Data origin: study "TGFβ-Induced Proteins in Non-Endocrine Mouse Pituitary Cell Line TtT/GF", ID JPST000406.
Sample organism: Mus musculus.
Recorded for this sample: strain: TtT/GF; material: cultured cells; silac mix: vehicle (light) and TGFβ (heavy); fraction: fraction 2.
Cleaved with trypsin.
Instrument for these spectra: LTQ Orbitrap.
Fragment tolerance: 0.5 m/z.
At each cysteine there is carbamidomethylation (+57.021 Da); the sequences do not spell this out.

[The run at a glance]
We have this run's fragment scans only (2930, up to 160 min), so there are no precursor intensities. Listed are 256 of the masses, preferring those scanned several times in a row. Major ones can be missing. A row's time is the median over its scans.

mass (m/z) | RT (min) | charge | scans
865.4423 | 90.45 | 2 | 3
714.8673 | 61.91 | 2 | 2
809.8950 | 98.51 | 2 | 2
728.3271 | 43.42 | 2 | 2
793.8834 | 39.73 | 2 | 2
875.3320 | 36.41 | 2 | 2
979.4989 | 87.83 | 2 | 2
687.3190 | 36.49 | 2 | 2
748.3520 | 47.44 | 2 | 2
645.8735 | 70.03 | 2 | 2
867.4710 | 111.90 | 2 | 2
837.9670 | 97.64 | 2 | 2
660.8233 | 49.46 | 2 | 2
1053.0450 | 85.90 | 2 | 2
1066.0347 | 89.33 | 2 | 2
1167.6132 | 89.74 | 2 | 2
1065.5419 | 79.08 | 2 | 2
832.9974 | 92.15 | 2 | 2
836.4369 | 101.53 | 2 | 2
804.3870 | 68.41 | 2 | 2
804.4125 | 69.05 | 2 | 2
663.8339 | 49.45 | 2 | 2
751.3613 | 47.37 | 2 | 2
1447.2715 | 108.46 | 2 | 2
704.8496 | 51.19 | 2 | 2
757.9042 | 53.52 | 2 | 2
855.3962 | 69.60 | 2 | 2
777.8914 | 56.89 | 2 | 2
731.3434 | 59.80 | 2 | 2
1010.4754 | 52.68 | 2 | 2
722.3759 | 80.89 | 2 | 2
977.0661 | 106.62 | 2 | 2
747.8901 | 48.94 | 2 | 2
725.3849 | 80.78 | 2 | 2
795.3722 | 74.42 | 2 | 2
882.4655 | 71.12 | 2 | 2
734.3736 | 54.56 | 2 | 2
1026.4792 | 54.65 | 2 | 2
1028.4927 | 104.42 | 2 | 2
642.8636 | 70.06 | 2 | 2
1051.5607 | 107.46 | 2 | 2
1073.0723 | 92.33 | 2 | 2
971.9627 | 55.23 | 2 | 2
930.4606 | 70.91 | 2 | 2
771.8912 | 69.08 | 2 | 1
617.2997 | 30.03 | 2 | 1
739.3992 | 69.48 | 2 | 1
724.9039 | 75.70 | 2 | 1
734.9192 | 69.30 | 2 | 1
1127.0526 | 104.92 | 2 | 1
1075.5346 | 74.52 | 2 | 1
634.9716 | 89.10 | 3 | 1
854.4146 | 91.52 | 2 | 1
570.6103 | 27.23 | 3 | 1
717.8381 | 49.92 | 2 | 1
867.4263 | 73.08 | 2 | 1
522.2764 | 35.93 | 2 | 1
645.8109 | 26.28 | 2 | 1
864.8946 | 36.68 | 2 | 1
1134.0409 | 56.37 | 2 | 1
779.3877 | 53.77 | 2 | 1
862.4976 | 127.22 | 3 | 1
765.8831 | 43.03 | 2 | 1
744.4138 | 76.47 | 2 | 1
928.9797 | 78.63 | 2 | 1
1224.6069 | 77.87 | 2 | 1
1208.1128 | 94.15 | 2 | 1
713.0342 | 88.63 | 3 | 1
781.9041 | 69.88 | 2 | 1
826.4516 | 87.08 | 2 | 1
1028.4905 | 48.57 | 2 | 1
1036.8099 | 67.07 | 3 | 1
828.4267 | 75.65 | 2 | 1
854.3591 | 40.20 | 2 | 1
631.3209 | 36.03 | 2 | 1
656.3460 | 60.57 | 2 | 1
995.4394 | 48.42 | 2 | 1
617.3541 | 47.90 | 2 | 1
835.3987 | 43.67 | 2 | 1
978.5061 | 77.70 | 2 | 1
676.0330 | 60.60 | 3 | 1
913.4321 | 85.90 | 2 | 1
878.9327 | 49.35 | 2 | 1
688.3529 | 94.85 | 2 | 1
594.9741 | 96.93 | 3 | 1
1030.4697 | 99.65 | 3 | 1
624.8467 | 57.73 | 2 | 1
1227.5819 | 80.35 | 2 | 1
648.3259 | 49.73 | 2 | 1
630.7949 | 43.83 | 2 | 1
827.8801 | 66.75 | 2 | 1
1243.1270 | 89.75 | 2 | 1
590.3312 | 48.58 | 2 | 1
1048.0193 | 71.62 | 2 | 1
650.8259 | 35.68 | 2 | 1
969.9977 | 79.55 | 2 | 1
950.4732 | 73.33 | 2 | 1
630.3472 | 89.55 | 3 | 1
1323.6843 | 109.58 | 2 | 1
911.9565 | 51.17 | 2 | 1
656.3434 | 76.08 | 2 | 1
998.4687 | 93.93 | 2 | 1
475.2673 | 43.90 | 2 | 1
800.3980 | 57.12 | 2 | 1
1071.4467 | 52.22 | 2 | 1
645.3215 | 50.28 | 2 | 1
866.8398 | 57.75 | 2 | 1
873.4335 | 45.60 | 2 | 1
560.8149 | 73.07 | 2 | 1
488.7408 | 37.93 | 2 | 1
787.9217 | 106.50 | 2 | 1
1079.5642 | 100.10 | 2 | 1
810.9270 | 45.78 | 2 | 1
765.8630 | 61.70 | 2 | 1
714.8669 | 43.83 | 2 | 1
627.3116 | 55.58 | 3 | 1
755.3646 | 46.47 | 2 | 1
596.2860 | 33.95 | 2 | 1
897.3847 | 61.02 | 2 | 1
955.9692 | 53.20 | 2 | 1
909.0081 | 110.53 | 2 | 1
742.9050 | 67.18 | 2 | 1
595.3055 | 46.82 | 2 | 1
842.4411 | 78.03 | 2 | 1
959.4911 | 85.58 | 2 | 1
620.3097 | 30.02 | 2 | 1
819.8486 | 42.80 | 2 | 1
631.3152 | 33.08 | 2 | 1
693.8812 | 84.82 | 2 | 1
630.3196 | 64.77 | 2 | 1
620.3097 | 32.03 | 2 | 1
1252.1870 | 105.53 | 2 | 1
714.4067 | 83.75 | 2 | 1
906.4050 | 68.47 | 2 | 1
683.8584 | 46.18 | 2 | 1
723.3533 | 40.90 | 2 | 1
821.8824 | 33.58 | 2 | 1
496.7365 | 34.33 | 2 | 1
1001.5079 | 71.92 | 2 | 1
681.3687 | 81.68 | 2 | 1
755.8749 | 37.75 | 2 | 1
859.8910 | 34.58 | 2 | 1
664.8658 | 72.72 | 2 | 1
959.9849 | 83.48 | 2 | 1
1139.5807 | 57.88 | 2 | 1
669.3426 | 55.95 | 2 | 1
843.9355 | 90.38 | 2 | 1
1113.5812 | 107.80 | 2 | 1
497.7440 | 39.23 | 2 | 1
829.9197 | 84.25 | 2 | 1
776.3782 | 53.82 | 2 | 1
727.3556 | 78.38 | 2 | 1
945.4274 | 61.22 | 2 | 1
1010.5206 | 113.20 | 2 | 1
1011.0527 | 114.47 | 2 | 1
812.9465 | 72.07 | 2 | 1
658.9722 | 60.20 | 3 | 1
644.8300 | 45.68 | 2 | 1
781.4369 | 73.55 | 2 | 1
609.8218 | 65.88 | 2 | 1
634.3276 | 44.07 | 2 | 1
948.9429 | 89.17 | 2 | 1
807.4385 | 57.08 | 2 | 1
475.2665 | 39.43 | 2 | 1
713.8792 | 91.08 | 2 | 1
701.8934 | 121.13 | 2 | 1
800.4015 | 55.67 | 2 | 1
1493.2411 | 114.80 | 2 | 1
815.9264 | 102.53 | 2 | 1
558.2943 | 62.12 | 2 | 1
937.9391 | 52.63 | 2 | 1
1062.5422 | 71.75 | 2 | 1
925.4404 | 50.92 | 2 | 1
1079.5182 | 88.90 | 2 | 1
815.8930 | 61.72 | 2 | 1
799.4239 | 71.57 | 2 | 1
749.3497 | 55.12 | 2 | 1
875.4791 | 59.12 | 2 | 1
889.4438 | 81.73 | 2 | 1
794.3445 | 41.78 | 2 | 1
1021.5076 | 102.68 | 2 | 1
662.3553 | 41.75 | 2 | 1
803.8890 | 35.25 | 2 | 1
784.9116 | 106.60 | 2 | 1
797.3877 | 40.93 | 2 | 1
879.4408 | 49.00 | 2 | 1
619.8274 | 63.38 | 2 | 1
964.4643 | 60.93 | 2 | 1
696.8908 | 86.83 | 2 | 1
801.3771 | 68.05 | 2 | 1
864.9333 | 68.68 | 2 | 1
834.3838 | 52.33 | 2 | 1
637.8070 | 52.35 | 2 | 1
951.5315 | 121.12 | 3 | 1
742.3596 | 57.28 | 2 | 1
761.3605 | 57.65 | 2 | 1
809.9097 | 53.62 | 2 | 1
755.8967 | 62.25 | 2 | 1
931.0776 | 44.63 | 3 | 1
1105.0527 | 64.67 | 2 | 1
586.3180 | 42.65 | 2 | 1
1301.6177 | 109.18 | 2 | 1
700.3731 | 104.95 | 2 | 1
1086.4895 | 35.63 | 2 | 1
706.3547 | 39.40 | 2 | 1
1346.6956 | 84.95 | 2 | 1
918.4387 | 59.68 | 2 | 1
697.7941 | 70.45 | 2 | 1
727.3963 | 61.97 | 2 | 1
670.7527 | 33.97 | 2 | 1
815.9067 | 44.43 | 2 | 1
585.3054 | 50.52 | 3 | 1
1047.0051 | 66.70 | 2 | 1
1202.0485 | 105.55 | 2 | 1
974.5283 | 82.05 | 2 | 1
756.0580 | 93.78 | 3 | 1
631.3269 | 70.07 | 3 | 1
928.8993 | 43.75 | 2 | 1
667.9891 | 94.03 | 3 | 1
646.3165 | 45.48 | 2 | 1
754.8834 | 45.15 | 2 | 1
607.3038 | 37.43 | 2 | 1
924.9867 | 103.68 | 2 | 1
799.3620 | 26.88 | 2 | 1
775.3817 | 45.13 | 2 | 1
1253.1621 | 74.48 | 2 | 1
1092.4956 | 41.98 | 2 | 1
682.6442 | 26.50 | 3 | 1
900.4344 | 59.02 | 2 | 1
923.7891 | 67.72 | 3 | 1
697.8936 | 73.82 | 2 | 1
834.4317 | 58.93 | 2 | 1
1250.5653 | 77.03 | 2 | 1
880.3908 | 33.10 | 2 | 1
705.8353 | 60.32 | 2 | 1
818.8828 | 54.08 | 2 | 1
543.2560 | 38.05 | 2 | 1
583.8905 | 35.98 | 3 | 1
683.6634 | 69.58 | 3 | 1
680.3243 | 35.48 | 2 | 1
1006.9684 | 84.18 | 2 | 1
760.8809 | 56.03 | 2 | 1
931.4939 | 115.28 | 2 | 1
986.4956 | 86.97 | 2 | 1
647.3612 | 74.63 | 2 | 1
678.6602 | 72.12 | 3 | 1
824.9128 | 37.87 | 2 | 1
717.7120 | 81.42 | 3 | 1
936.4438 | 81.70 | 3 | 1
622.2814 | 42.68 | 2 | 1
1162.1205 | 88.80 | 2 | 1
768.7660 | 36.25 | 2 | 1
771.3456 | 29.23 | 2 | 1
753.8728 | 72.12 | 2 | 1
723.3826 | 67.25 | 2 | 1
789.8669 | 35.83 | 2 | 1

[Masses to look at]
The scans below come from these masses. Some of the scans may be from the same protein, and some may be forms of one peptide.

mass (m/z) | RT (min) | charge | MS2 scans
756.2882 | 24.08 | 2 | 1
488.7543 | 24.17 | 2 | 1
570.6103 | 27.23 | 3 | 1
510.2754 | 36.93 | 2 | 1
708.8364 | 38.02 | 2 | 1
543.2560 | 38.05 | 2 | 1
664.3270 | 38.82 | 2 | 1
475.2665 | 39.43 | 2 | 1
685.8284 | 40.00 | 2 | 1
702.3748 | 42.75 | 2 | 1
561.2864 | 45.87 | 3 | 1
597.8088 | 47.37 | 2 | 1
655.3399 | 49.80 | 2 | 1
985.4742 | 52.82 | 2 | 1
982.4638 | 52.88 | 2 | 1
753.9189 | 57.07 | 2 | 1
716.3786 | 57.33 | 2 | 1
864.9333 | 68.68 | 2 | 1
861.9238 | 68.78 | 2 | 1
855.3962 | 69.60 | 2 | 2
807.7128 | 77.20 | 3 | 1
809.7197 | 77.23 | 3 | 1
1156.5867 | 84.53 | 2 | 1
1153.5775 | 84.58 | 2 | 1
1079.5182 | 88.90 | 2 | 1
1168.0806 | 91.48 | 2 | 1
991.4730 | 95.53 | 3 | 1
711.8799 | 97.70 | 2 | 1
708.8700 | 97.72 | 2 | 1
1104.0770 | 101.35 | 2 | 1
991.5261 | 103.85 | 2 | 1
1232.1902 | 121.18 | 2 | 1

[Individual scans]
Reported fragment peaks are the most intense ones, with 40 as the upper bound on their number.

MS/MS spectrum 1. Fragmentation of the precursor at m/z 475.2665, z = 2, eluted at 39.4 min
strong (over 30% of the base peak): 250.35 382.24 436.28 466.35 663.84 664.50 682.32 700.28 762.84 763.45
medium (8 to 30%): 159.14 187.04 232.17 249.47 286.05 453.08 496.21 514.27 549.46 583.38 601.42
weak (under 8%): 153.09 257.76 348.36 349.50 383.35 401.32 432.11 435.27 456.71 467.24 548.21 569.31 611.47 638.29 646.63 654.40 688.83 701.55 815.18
Sequences that fit:
1. ADVDISVPK(+6) [very high]
Peak annotations:
y1 153.09
y2 250.35
y3 349.50
y4 436.28
y5 549.46
y6 664.50
y7 763.45
y7^2+ 382.24
b2 187.04
b3 286.05
b4 401.32
b5 514.27
b6 601.42
b7 700.28
y2-H2O 232.17
b5-H2O 496.21
b6-H2O 583.38
b7-H2O 682.32
a2 159.14
p-H2O^2+ 466.35

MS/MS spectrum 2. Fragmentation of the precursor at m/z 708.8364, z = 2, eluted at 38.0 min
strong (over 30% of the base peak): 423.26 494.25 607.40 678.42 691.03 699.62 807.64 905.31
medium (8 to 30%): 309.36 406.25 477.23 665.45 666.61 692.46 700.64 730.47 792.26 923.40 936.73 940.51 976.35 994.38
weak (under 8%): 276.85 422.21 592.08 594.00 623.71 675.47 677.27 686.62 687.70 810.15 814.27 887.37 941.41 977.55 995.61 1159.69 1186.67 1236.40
Sequences that fit:
1. ETSYEEALANQR(+6) [very high]
Peak annotations:
y2 309.36
y3 423.26
y4 494.25
y5 607.40
y6 678.42
y7 807.64
y8 936.73
y10 1186.67
y10^2+ 594.00
b7 810.15
b8 923.40
b9 994.38
b11 1236.40
y3-NH3 406.25
y4-NH3 477.23
b5-H2O 592.08
b7-H2O 792.26
b8-H2O 905.31
b9-H2O 976.35
p-H2O^2+ 699.62

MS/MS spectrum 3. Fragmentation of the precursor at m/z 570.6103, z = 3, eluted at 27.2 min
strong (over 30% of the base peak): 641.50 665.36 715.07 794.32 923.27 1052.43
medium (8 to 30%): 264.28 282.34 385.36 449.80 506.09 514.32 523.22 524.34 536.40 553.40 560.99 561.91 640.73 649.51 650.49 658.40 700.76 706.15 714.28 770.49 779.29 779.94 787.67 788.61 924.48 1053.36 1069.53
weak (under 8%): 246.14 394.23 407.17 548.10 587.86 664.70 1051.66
Sequences that fit:
1. R(+6)DEEEEEEK(+6)LEEK(+6) [very high]
Peak annotations:
y2 282.34
y4 524.34
y5 658.40
y6 787.67
y8^2+ 523.22
y9^2+ 587.86
b3 407.17
b4 536.40
b5 665.36
b6 794.32
b7 923.27
b8 1052.43
b10^2+ 650.49
b11^2+ 715.07
b12^2+ 779.29
y2-H2O 264.28
y6-H2O^2+ 385.36
y7-H2O^2+ 449.80
b11-H2O^2+ 706.15
b10-H2O^2+ or y5-NH3 641.50
b12-H2O^2+ or y6-NH3 770.49
b8 M+1 1053.36

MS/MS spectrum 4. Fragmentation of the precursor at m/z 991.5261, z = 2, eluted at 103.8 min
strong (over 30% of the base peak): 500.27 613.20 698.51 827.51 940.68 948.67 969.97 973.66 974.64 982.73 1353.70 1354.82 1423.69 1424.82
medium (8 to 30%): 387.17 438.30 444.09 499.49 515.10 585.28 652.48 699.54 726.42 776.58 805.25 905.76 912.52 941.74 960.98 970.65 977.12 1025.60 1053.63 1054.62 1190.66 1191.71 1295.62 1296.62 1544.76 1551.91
Sequences that fit:
1. TSEIQGANQLLELFDLGK(+6) [very high]
Peak annotations:
y4 438.30
y5 585.28
y6 698.51
y7 827.51
y8 940.68
y9 1053.63
y11 1295.62
y13 1423.69
y14 1551.91
y14^2+ 776.58
b14 1544.76
b9-NH3 912.52
b10-NH3 1025.60
p-H2O^2+ 982.73
y8 M+1 941.74
y9 M+1 1054.62
y11 M+1 1296.62
y13 M+1 1424.82

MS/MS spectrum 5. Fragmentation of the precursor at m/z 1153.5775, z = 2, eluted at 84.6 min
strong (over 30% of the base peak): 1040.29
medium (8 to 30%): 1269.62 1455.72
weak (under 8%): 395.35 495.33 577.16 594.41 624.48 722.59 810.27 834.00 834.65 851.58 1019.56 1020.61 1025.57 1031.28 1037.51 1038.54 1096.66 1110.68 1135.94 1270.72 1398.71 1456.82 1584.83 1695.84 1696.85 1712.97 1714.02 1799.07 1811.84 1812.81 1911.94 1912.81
Sequences that fit:
1. NLPGLVQEGEPFSEEATLFTK [very high]
Peak annotations:
y3 395.35
y9 1025.57
y11 1269.62
y13 1455.72
y14 1584.83
y15 1712.97
y16 1811.84
y19^2+ 1040.29
b5 495.33
b6 594.41
b10 1037.51
b18 1911.94
y15-NH3 1695.84
y19-H2O^2+ 1031.28
b10-H2O 1019.56
b10-NH3 1020.61
b10 M+1 1038.54
y11 M+1 1270.72
y13 M+1 1456.82
y15-NH3 M+1 1696.85
y15 M+1 1714.02
y16 M+1 1812.81
b18 M+1 1912.81

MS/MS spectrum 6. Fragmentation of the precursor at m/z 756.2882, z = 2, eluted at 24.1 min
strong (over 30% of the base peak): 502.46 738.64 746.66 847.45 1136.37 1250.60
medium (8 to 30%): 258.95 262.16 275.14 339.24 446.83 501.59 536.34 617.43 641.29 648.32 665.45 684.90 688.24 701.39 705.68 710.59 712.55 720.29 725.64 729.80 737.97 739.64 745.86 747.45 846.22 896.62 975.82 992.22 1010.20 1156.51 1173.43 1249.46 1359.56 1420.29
Sequences that fit:
1. TCNCETEDYGEK(+6) [very high]
Peak annotations:
y3 339.24
y4 502.46
y5 617.43
y7 847.45
y9 1136.37
y10 1250.60
b2 262.16
b4 536.34
b5 665.45
b8 1010.20
b9 1173.43
b11 1359.56
b5-NH3 648.32
b9-NH3 1156.51

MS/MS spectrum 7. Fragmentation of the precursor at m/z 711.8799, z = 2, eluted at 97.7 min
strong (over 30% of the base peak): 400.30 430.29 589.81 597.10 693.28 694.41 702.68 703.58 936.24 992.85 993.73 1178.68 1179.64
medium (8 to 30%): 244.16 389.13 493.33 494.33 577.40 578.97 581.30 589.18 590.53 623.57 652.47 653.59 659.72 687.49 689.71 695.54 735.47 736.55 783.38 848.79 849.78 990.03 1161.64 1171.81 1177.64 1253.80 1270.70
Sequences that fit:
1. NEWGSLLEELVK(+6) [very high]
Peak annotations:
y4 494.33
y5 623.57
y6 736.55
y9 993.73
y10^2+ 590.53
b2 244.16
b3 430.29
b6 687.49
b10 1171.81
b11 1270.70
y10-H2O 1161.64
b7-NH3 783.38
b11-NH3 1253.80
p-H2O^2+ 702.68

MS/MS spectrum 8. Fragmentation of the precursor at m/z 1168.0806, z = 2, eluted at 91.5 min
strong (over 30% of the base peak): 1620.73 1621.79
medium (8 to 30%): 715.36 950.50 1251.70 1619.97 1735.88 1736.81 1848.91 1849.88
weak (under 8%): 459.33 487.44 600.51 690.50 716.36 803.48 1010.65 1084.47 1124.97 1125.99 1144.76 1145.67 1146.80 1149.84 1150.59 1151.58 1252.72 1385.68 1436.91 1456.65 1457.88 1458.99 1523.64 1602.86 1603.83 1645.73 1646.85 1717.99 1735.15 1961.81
Sequences that fit:
1. YPLIIDPSGQATEFIMNEYK(+6) [very high]
Peak annotations:
y6 803.48
y7 950.50
y10 1251.70
y12 1436.91
y13 1523.64
y14 1620.73
y15 1735.88
y16 1848.91
y17 1961.81
b4 487.44
b5 600.51
b6 715.36
b10 1084.47
b13 1385.68
b15 1645.73
y14-H2O 1602.86
y14-NH3 1603.83
y15-H2O 1717.99
a4 459.33
b6 M+1 716.36
y10 M+1 1252.72
y14 M+1 1621.79
b15 M+1 1646.85
y15 M+1 1736.81
y16 M+1 1849.88

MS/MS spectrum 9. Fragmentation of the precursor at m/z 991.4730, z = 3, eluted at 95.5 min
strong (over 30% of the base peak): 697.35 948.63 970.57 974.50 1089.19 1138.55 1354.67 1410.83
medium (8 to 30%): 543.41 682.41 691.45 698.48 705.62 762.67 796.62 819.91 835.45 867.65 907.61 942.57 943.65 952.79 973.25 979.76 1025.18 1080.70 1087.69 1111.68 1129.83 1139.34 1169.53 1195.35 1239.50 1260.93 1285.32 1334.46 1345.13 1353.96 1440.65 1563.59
Sequences that fit:
1. HFADLLPGFLQAVNDSCYQNDDSVLK(+6) [very high]
Peak annotations:
y6 682.41
y7 796.62
y9 1087.69
y11 1334.46
y13 1563.59
y15^2+ 867.65
y20^2+ 1138.55
y21^2+ 1195.35
b6 697.35
b10 1111.68
b11 1239.50
b13^2+ 705.62
b14^2+ 762.67
b15^2+ 819.91
b17^2+ 943.65
b18^2+ 1025.18
b19^2+ 1089.19
b22^2+ 1260.93
b24^2+ 1353.96
b25^2+ 1410.83
a9 970.57
y24^2+ or b24-H2O^2+ 1345.13
b6 M+1 698.48

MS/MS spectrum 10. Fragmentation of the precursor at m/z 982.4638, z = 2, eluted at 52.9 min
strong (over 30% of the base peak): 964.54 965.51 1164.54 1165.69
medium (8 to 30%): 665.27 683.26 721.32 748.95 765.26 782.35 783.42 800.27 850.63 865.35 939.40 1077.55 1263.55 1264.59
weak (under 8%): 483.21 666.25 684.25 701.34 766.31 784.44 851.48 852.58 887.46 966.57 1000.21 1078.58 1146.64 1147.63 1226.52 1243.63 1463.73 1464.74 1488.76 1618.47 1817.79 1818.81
Sequences that fit:
1. ENQESLVSLNEGGMETVK [very high]
Peak annotations:
y7 721.32
y9 964.54
y10 1077.55
y11 1164.54
y12 1263.55
y14 1463.73
b6 701.34
b7 800.27
b8 887.46
b11 1243.63
b14 1488.76
b17 1817.79
y11-H2O 1146.64
b4-H2O 483.21
b6-H2O 683.26
b7-H2O 782.35
b7-NH3 783.42
b11-NH3 1226.52
b7-NH3 M+1 784.44
y10 M+1 1078.58
y11-H2O M+1 1147.63
y11 M+1 1165.69
y12 M+1 1264.59
y14 M+1 1464.74

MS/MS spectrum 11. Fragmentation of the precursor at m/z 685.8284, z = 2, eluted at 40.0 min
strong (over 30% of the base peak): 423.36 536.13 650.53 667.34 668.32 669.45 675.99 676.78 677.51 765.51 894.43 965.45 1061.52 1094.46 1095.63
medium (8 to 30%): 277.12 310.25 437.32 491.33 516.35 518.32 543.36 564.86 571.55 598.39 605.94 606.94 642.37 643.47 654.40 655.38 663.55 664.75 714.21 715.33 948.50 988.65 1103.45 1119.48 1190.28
Sequences that fit:
1. FEEAEDQVLER(+6) [very high]
Peak annotations:
y2 310.25
y3 423.36
y5 650.53
y6 765.51
y7 894.43
y8 965.45
y9 1094.46
b2 277.12
b8 948.50
b9 1061.52
p-H2O^2+ 676.78
y9 M+1 1095.63

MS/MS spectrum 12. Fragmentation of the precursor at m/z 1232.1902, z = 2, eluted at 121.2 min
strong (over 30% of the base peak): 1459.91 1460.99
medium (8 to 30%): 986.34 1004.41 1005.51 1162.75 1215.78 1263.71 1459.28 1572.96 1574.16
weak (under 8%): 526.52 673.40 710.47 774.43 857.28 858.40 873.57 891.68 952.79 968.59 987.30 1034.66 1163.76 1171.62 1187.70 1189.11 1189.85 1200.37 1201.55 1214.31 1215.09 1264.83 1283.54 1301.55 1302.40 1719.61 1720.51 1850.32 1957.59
Sequences that fit:
1. AELATEEFLPVTPILEGFVILR(+6) [high]
Peak annotations:
y6 710.47
y8 952.79
y10 1162.75
y11 1263.71
y13 1459.91
y14 1572.96
b9 1004.41
b11 1200.37
b12 1301.55
y21-H2O^2+ 1187.70
b8-H2O 873.57
b9-H2O 986.34
b12-H2O 1283.54
b9-H2O M+1 987.30
b9 M+1 1005.51
y10 M+1 1163.76
b11 M+1 1201.55
y11 M+1 1264.83
y13 M+1 1460.99
y14 M+1 1574.16

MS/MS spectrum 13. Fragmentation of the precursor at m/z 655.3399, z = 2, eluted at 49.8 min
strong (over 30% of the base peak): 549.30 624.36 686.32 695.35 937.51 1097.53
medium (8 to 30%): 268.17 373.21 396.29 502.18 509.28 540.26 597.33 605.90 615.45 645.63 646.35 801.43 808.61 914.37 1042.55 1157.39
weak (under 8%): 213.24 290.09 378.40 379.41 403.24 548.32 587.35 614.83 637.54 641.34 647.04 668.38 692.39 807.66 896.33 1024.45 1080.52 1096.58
Sequences that fit:
1. VLCELADLQDK(+6) [very high]
Peak annotations:
y2 268.17
y3 396.29
y4 509.28
y5 624.36
y6 695.35
y7 808.61
y8 937.51
y9 1097.53
y9^2+ 549.30
y10^2+ 605.90
b2 213.24
b3 373.21
b4 502.18
b5 615.45
b6 686.32
b7 801.43
b8 914.37
b9 1042.55
y9-NH3 1080.52
y9-H2O^2+ 540.26
b5-H2O 597.33
b6-H2O 668.38
b8-H2O 896.33
b9-H2O 1024.45
a5 587.35
p-H2O^2+ 646.35

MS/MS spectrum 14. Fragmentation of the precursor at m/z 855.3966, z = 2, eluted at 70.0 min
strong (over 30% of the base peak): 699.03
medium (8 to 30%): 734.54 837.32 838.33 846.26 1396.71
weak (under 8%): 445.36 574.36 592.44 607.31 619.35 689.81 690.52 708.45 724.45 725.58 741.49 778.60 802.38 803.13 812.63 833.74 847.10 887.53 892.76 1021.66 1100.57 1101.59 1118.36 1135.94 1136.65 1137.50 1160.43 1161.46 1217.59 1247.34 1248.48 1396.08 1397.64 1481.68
Sequences that fit:
1. ELAPYDENWFYTR(+6) [very high]
Peak annotations:
y3 445.36
y4 592.44
y5 778.60
y7 1021.66
y8 1136.65
y10 1396.71
y10^2+ 699.03
y11^2+ 734.54
y11-H2O^2+ 725.58
b9-H2O 1100.57
p-H2O^2+ 846.26
y8 M+1 1137.50
y10 M+1 1397.64

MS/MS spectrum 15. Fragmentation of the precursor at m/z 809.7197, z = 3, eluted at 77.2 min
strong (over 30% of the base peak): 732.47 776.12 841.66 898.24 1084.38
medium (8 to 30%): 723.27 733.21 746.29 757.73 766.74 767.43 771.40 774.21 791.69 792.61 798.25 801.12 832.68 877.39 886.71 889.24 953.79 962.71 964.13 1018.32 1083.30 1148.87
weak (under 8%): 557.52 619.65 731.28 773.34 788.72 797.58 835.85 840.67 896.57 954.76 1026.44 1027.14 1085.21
Sequences that fit:
1. MEDQELMSPEHTLETVSFLGK(+6) [very high]
Peak annotations:
y5 557.52
y7 757.73
y11^2+ 619.65
y13^2+ 732.47
y14^2+ 776.12
y15^2+ 841.66
y16^2+ 898.24
y17^2+ 962.71
y18^2+ 1026.44
y19^2+ 1084.38
y20^2+ 1148.87
b6 746.29
b7 877.39
b13^2+ 771.40
b14^2+ 835.85
y15-H2O^2+ 832.68
y16-H2O^2+ 889.24
b15^2+ or y8 886.71

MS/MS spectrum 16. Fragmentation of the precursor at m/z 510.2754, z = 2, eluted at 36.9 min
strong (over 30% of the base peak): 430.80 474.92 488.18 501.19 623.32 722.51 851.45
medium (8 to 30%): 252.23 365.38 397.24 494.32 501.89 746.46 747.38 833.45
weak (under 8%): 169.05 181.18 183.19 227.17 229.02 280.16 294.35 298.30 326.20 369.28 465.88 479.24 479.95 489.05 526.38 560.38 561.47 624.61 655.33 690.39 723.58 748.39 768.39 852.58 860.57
Sequences that fit:
1. APEVEELAR(+6) [very high]
Peak annotations:
y1 181.18
y2 252.23
y3 365.38
y4 494.32
y5 623.32
y6 722.51
y7 851.45
y8^2+ 474.92
b2 169.05
b3 298.30
b4 397.24
b5 526.38
b6 655.33
b7 768.39
y7-H2O 833.45
b3-H2O 280.16
a4 369.28
p-H2O^2+ 501.19
y6 M+1 723.58
y7 M+1 852.58

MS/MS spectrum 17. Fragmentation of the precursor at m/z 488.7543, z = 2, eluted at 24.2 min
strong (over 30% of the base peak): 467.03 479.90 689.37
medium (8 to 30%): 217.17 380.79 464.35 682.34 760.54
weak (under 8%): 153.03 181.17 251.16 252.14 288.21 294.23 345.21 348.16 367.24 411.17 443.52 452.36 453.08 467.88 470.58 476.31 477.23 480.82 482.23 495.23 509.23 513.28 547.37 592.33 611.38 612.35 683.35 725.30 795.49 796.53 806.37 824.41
Sequences that fit:
1. TDAPQPDVK(+6) [very high]
Peak annotations:
y1 153.03
y2 252.14
y4 464.35
y6 689.37
y6^2+ 345.21
y7 760.54
y7^2+ 380.79
b2 217.17
b3 288.21
b5 513.28
b7 725.30
b8 824.41
b5-H2O 495.23
b8-H2O 806.37
p-H2O^2+ 479.90

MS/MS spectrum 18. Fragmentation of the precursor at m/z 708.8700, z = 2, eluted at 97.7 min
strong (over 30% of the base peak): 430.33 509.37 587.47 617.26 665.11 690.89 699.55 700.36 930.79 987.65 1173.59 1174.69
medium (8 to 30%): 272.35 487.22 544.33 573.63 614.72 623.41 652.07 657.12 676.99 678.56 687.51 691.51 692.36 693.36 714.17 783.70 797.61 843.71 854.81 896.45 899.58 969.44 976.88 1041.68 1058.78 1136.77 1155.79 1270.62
Relative to scan 7, the neutral mass is about 6.02 Da lighter. Recurring here: that scan's b3, b6 and b11. Moved by the same mass, divided by the ion's charge: scan 7's y5 to 617.26, y9 to 987.65, y10^2+ to 587.47.
Sequences that fit:
1. NEWGSLLEELVK [very high]
Peak annotations:
y5 617.26
y7 843.71
y8 930.79
y9 987.65
y10 1173.59
y10^2+ 587.47
y11^2+ 652.07
b3 430.33
b4 487.22
b6 687.51
b9 1058.78
b11 1270.62
y10-H2O 1155.79
p-H2O^2+ 700.36
y10 M+1 1174.69

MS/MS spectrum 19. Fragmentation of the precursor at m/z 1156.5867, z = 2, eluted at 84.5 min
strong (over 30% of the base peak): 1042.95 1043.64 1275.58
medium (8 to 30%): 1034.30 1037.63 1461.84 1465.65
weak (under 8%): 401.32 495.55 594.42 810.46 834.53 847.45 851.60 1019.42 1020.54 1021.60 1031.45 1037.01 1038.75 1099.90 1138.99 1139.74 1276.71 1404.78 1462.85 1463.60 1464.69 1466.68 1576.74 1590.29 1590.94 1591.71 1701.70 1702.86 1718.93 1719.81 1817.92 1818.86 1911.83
Relative to scan 5, the neutral mass is about 6.02 Da heavier. Shared peaks include scan 5's b6 and b10. Shifted by that mass: that scan's y3 to 401.32, y11 to 1275.58, y13 to 1461.84, y14 to 1590.94, y15 to 1718.93.
Sequences that fit:
1. NLPGLVQEGEPFSEEATLFTK(+6) [very high]
Peak annotations:
y3 401.32
y11 1275.58
y12 1404.78
y13 1461.84
y14 1590.94
y15 1718.93
y16 1817.92
y19^2+ 1042.95
y20^2+ 1099.90
b6 594.42
b8 851.60
b10 1037.63
y19-H2O^2+ 1034.30
b8-NH3 834.53
b10-NH3 1020.54
b10-NH3 M+1 1021.60
b10 M+1 1038.75
y11 M+1 1276.71
y13 M+1 1462.85
y15 M+1 1719.81
y16 M+1 1818.86

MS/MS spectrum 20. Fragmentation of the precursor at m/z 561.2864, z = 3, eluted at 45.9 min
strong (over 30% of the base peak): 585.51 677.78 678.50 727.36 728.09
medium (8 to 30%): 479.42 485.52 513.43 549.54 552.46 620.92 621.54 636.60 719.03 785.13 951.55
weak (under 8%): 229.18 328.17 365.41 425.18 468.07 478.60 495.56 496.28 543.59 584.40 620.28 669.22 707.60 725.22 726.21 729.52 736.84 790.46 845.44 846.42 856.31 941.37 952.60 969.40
Sequences that fit:
1. LDVNAPDIDVHGPEGK(+6) [very high]
Peak annotations:
y7 729.52
y7^2+ 365.41
y9^2+ 479.42
y11^2+ 585.51
y12^2+ 620.92
y13^2+ 677.78
y14^2+ 727.36
y14^3+ 485.52
y15^2+ 785.13
b2 229.18
b3 328.17
b5 513.43
b7 725.22
b14^2+ 736.84
b4-NH3 425.18
b5-NH3 496.28

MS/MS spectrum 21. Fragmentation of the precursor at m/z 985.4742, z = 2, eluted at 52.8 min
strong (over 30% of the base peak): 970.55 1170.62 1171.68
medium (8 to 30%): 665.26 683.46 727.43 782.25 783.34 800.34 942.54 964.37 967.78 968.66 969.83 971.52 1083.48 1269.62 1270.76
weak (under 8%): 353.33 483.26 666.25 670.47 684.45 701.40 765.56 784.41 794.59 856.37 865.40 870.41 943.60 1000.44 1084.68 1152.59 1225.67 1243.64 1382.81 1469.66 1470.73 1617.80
Against scan 10, this peptide measures about 6.02 Da heavier. Recurring here: scan 10's b6, b7 and b11. Moved by the same mass: scan 10's y7 to 727.43, y9 to 970.55, y10 to 1083.48, y11 to 1170.62, y12 to 1269.62.
Sequences that fit:
1. ENQESLVSLNEGGMETVK(+6) [very high]
Peak annotations:
y3 353.33
y6 670.47
y7 727.43
y8 856.37
y9 970.55
y10 1083.48
y11 1170.62
y12 1269.62
y13 1382.81
y14 1469.66
b6 701.40
b7 800.34
b9 1000.44
b11 1243.64
b15 1617.80
y11-H2O 1152.59
b4-H2O 483.26
b7-H2O 782.25
b8-NH3 870.41
b11-H2O 1225.67
y9 M+1 971.52
y10 M+1 1084.68
y11 M+1 1171.68
y12 M+1 1270.76

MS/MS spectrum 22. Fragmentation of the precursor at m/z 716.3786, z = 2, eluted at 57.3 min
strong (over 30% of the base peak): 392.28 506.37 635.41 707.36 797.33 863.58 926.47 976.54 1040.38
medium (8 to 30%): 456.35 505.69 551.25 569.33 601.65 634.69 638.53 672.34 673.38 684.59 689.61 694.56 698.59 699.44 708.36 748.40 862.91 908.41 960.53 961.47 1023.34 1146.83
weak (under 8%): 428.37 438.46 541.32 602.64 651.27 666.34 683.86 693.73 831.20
Sequences that fit:
1. GVEGLIDIENPNR(+6) [very high]
Peak annotations:
y3 392.28
y4 506.37
y5 635.41
y6 748.40
y7 863.58
y8 976.54
y10 1146.83
y11^2+ 638.53
b5 456.35
b6 569.33
b7 684.59
b8 797.33
b9 926.47
b10 1040.38
b5-H2O 438.46
b6-H2O 551.25
b7-H2O 666.34
b9-H2O 908.41
a5 428.37
a6 541.32
p-H2O^2+ 707.36

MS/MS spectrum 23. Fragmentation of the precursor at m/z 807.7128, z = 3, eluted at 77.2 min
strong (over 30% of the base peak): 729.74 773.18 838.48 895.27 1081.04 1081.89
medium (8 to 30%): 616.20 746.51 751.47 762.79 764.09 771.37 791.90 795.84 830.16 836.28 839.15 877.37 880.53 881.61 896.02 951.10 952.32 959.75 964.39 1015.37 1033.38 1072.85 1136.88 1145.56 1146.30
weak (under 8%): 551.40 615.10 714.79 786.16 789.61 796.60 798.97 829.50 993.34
Relative to scan 15, the neutral mass is about 6.02 Da lighter. Recurring here: that scan's b6, b7, b13^2+ and b14^2+. Shifted by that mass, divided by the ion's charge: scan 15's y5 to 551.40, y7 to 751.47, y13^2+ to 729.74, y14^2+ to 773.18, y15^2+ to 838.48.
Sequences that fit:
1. MEDQELMSPEHTLETVSFLGK [very high]
Peak annotations:
y5 551.40
y7 751.47
y8 880.53
y9 993.34
y13^2+ 729.74
y14^2+ 773.18
y15^2+ 838.48
y16^2+ 895.27
y17^2+ 959.75
y19^2+ 1081.04
y20^2+ 1145.56
b6 746.51
b7 877.37
b8 964.39
b12^2+ 714.79
b13^2+ 771.37
b14^2+ 836.28
y15-H2O^2+ 829.50
b5-H2O 615.10
b5-NH3 or y11^2+ 616.20
y14-H2O^2+ or y20^3+ 764.09
y8 M+1 881.61

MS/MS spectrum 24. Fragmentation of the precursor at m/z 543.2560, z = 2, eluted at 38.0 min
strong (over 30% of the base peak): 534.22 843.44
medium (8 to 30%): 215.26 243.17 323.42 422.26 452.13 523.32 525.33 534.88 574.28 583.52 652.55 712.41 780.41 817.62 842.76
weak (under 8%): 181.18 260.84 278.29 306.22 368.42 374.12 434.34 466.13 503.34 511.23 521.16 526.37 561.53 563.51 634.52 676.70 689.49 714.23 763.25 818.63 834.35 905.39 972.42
Sequences that fit:
1. LEMEMEAAR(+6) [very high]
Peak annotations:
y1 181.18
y3 323.42
y4 452.13
y5 583.52
y6 712.41
y7 843.44
y7^2+ 422.26
y8 972.42
b2 243.17
b3 374.12
b4 503.34
b5 634.52
b6 763.25
b7 834.35
b8 905.39
y3-NH3 306.22
y4-H2O 434.34
a2 215.26
p-H2O^2+ 534.22

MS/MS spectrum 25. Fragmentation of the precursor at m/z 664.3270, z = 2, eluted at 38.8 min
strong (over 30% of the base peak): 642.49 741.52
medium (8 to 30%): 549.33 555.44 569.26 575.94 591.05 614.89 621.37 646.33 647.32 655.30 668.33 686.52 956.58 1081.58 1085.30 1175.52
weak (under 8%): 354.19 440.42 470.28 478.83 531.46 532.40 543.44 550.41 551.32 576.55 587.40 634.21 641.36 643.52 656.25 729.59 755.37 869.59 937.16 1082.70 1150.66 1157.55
Sequences that fit:
1. ELESQVSCLEK(+6) [very high]
Peak annotations:
y4 555.44
y5 642.49
y6 741.52
y7 869.59
y8 956.58
y8^2+ 478.83
y9^2+ 543.44
b5 587.40
b6 686.52
b10 1175.52
y10-H2O^2+ 591.05
b3-H2O 354.19
b5-H2O 569.26
b6-H2O 668.33
b7-H2O 755.37
b10-H2O 1157.55
p-H2O^2+ 655.30
y5 M+1 643.52

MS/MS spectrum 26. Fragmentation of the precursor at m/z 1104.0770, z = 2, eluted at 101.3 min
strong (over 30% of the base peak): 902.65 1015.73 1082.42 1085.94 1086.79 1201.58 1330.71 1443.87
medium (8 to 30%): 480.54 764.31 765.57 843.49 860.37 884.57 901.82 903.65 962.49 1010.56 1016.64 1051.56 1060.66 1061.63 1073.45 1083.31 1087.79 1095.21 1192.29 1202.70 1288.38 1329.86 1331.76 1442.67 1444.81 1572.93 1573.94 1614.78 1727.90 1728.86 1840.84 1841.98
Sequences that fit:
1. YNEDLELEDAIHTAILTLK(+6) [very high]
Peak annotations:
y4 480.54
y7 765.57
y8 902.65
y9 1015.73
y10 1086.79
y11 1201.58
y12 1330.71
y13 1443.87
y14 1572.93
y15^2+ 843.49
b6 764.31
b12 1442.67
b14 1614.78
b15 1727.90
b16 1840.84
y8-H2O 884.57
b7-NH3 860.37
p-H2O^2+ 1095.21
y8 M+1 903.65
y9 M+1 1016.64
y10 M+1 1087.79
y11 M+1 1202.70
y12 M+1 1331.76
y13 M+1 1444.81
y14 M+1 1573.94
b15 M+1 1728.86
b16 M+1 1841.98

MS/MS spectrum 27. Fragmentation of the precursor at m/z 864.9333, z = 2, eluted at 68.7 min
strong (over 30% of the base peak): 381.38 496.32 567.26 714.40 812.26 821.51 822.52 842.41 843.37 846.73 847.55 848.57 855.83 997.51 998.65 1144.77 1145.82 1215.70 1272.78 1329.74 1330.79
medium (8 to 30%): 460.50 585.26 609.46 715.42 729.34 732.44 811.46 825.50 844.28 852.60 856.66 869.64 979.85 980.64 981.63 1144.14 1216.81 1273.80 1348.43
Sequences that fit:
1. VGDGAGGAFQPYLDSLR(+6) [very high]
Peak annotations:
y3 381.38
y4 496.32
y5 609.46
y7 869.64
y8 997.51
y9 1144.77
y10 1215.70
y11 1272.78
y12 1329.74
y14^2+ 729.34
b8 585.26
b9 732.44
b14 1348.43
y7-NH3 852.60
y8-NH3 980.64
b8-H2O 567.26
b9-H2O 714.40
b10-H2O 842.41
p-H2O^2+ 855.83
b9-H2O M+1 715.42
y8-NH3 M+1 981.63
y8 M+1 998.65
y9 M+1 1145.82
y10 M+1 1216.81
y11 M+1 1273.80
y12 M+1 1330.79

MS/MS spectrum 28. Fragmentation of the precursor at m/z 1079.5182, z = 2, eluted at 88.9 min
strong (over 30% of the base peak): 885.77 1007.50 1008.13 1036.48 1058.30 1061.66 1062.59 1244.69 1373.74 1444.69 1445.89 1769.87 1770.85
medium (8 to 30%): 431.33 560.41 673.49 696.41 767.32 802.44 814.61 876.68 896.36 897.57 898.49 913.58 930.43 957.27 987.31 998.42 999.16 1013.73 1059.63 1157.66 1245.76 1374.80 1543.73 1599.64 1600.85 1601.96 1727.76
Sequences that fit:
1. GSPFPEVAESVQQELESYR(+6) [very high]
Peak annotations:
y3 431.33
y4 560.41
y5 673.49
y6 802.44
y7 930.43
y8 1058.30
y9 1157.66
y10 1244.69
y11 1373.74
y12 1444.69
y13 1543.73
y15 1769.87
y15^2+ 885.77
y17^2+ 1007.50
b16 1727.76
y7-NH3 913.58
y15-H2O^2+ 876.68
b7-H2O 696.41
b8-H2O 767.32
b9-H2O 896.36
y10 M+1 1245.76
y11 M+1 1374.80
y12 M+1 1445.89
y15 M+1 1770.85

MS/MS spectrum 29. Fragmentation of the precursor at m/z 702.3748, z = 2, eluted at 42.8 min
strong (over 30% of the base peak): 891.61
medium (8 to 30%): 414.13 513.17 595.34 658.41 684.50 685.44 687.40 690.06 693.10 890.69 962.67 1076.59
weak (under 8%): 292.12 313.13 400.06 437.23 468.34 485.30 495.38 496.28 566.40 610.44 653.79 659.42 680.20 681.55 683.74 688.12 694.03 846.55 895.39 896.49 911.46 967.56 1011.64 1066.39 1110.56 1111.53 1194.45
Sequences that fit:
1. VDINAPEVEVQGK(+6) [very high]
Peak annotations:
y4 437.23
y5 566.40
y8 891.61
y9 962.67
y10 1076.59
y11^2+ 595.34
b5 513.17
b6 610.44
b9 967.56
b10 1066.39
b11 1194.45
b5-H2O 495.38
b5-NH3 496.28
a4 414.13
a5 485.30
p-H2O^2+ 693.10

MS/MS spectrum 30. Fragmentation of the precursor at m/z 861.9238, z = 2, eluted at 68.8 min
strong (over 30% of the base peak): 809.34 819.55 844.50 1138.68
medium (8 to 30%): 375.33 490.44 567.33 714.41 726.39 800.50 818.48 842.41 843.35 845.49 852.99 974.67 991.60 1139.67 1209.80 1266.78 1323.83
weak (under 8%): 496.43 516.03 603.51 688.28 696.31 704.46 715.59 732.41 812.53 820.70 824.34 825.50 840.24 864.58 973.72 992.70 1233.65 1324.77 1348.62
Against scan 27, the neutral mass is about 6.02 Da lighter. Shared peaks include scan 27's b9 and b14. Moved by the same mass: that scan's y3 to 375.33, y4 to 490.44, y5 to 603.51, y8 to 991.60, y9 to 1138.68.
Sequences that fit:
1. VGDGAGGAFQPYLDSLR [very high]
Peak annotations:
y3 375.33
y4 490.44
y5 603.51
y8 991.60
y9 1138.68
y10 1209.80
y11 1266.78
y12 1323.83
y14^2+ 726.39
y16^2+ 812.53
b9 732.41
b13 1233.65
b14 1348.62
y8-H2O 973.72
y8-NH3 974.67
b8-H2O 567.33
b9-H2O 714.41
b10-H2O 842.41
a9 704.46
p-H2O^2+ 852.99
b9-H2O M+1 715.59
b10-H2O M+1 843.35
y8 M+1 992.70
y9 M+1 1139.67
y12 M+1 1324.77

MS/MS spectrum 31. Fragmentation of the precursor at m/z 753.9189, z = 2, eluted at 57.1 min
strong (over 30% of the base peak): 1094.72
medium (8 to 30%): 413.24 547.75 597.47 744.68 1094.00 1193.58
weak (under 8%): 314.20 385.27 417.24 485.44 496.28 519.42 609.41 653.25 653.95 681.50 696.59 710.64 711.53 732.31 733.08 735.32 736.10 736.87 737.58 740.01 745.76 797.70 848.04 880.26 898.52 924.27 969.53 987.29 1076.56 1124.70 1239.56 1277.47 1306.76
Sequences that fit:
1. AEIVPVTTTVLDDK(+6) [very high]
Peak annotations:
y4 496.28
y8 898.52
y10 1094.72
y10^2+ 547.75
y11 1193.58
y11^2+ 597.47
y12 1306.76
y12^2+ 653.95
b3 314.20
b4 413.24
b6 609.41
b7 710.64
b11 1124.70
a4 385.27
p-H2O^2+ 744.68

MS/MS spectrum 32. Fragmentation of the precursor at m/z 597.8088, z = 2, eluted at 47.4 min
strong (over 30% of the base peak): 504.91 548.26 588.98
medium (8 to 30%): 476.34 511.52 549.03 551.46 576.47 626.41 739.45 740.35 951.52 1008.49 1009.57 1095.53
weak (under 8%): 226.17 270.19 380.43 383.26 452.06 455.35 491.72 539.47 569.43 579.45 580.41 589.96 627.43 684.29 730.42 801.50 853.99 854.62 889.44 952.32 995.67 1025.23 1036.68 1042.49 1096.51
Sequences that fit:
1. VSGPDLDMNLK(+6) [very high]
Peak annotations:
y3 380.43
y4 511.52
y5 626.41
y6 739.45
y8 951.52
y8^2+ 476.34
y9 1008.49
y9^2+ 504.91
y10 1095.53
y10^2+ 548.26
b6 569.43
b7 684.29
b10 1042.49
b3-H2O 226.17
b6-H2O 551.46
p-H2O^2+ 588.98
y5 M+1 627.43
y8 M+1 952.32
y9 M+1 1009.57
y10 M+1 1096.51

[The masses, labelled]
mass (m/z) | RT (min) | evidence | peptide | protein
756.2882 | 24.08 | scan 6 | TCNCETEDYGEK(+6) | Hnrnpu
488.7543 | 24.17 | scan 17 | TDAPQPDVK(+6) | Canx
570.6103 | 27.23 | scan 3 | R(+6)DEEEEEEK(+6)LEEK(+6) | Canx
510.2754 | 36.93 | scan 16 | APEVEELAR(+6) | Nes
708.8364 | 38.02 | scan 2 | ETSYEEALANQR(+6) | Rrbp1
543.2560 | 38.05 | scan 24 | LEMEMEAAR(+6) | Nono
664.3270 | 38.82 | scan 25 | ELESQVSCLEK(+6) | Rrbp1
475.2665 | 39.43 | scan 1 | ADVDISVPK(+6) | Ahnak
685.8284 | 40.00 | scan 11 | FEEAEDQVLER(+6) | Nes
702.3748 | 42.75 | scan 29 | VDINAPEVEVQGK(+6) | Ahnak
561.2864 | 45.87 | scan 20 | LDVNAPDIDVHGPEGK(+6) | Ahnak
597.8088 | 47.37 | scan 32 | VSGPDLDMNLK(+6) | Ahnak
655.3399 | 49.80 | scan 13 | VLCELADLQDK(+6) | Tcp1
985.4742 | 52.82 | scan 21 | ENQESLVSLNEGGMETVK(+6) | Nes
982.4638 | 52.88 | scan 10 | ENQESLVSLNEGGMETVK | Nes
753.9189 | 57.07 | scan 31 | AEIVPVTTTVLDDK(+6) | Acaa1a
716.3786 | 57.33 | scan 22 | GVEGLIDIENPNR(+6) | Pdap1
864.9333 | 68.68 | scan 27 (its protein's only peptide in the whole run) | VGDGAGGAFQPYLDSLR(+6) | Srprb (rests on one peptide)
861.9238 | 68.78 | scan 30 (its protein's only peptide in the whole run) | VGDGAGGAFQPYLDSLR | Srprb (rests on one peptide)
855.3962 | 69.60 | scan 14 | ELAPYDENWFYTR(+6) | Rps19
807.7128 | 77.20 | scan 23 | MEDQELMSPEHTLETVSFLGK | Nes
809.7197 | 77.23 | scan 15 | MEDQELMSPEHTLETVSFLGK(+6) | Nes
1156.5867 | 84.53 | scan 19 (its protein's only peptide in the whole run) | NLPGLVQEGEPFSEEATLFTK(+6) | Snd1 (rests on one peptide)
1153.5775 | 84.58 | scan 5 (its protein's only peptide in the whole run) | NLPGLVQEGEPFSEEATLFTK | Snd1 (rests on one peptide)
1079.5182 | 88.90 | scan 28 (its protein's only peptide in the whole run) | GSPFPEVAESVQQELESYR(+6) | Scfd1 (rests on one peptide)
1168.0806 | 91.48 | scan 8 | YPLIIDPSGQATEFIMNEYK(+6) | Dync1h1
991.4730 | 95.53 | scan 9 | HFADLLPGFLQAVNDSCYQNDDSVLK(+6) | Ipo5
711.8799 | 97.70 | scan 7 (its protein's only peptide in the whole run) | NEWGSLLEELVK(+6) | Pfkl (rests on one peptide)
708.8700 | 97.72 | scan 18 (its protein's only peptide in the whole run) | NEWGSLLEELVK | Pfkl (rests on one peptide)
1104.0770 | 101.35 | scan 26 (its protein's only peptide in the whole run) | YNEDLELEDAIHTAILTLK(+6) | Psma2 (rests on one peptide)
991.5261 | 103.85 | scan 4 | TSEIQGANQLLELFDLGK(+6) | Mdp1
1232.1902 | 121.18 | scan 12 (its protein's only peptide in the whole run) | AELATEEFLPVTPILEGFVILR(+6) | Psmd2 (rests on one peptide)

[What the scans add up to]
- Scans 1, 20, 29 and 32: 4 peptides of AHNAK nucleoprotein (Ahnak, E9Q616). These scans cover residues 1024-1032, 2988-3003, 3113-3125 and 5077-5087 of its 5656 residues.
- Scans 2 and 25: 2 peptides of Ribosome-binding protein 1 (Rrbp1, Q99PL5). These scans cover residues 35-46 and 1191-1201 of its 1605 residues.
- Scans 3 and 17: 2 peptides of Calnexin (Canx, P35564). These scans cover residues 518-526 and 538-550 of its 591 residues.
- Scans 10, 11, 15, 16, 21 and 23: 4 peptides of Nestin (Nes, Q6P5H2). These scans cover residues 173-181, 616-636, 709-719 and 1088-1105 of its 1864 residues.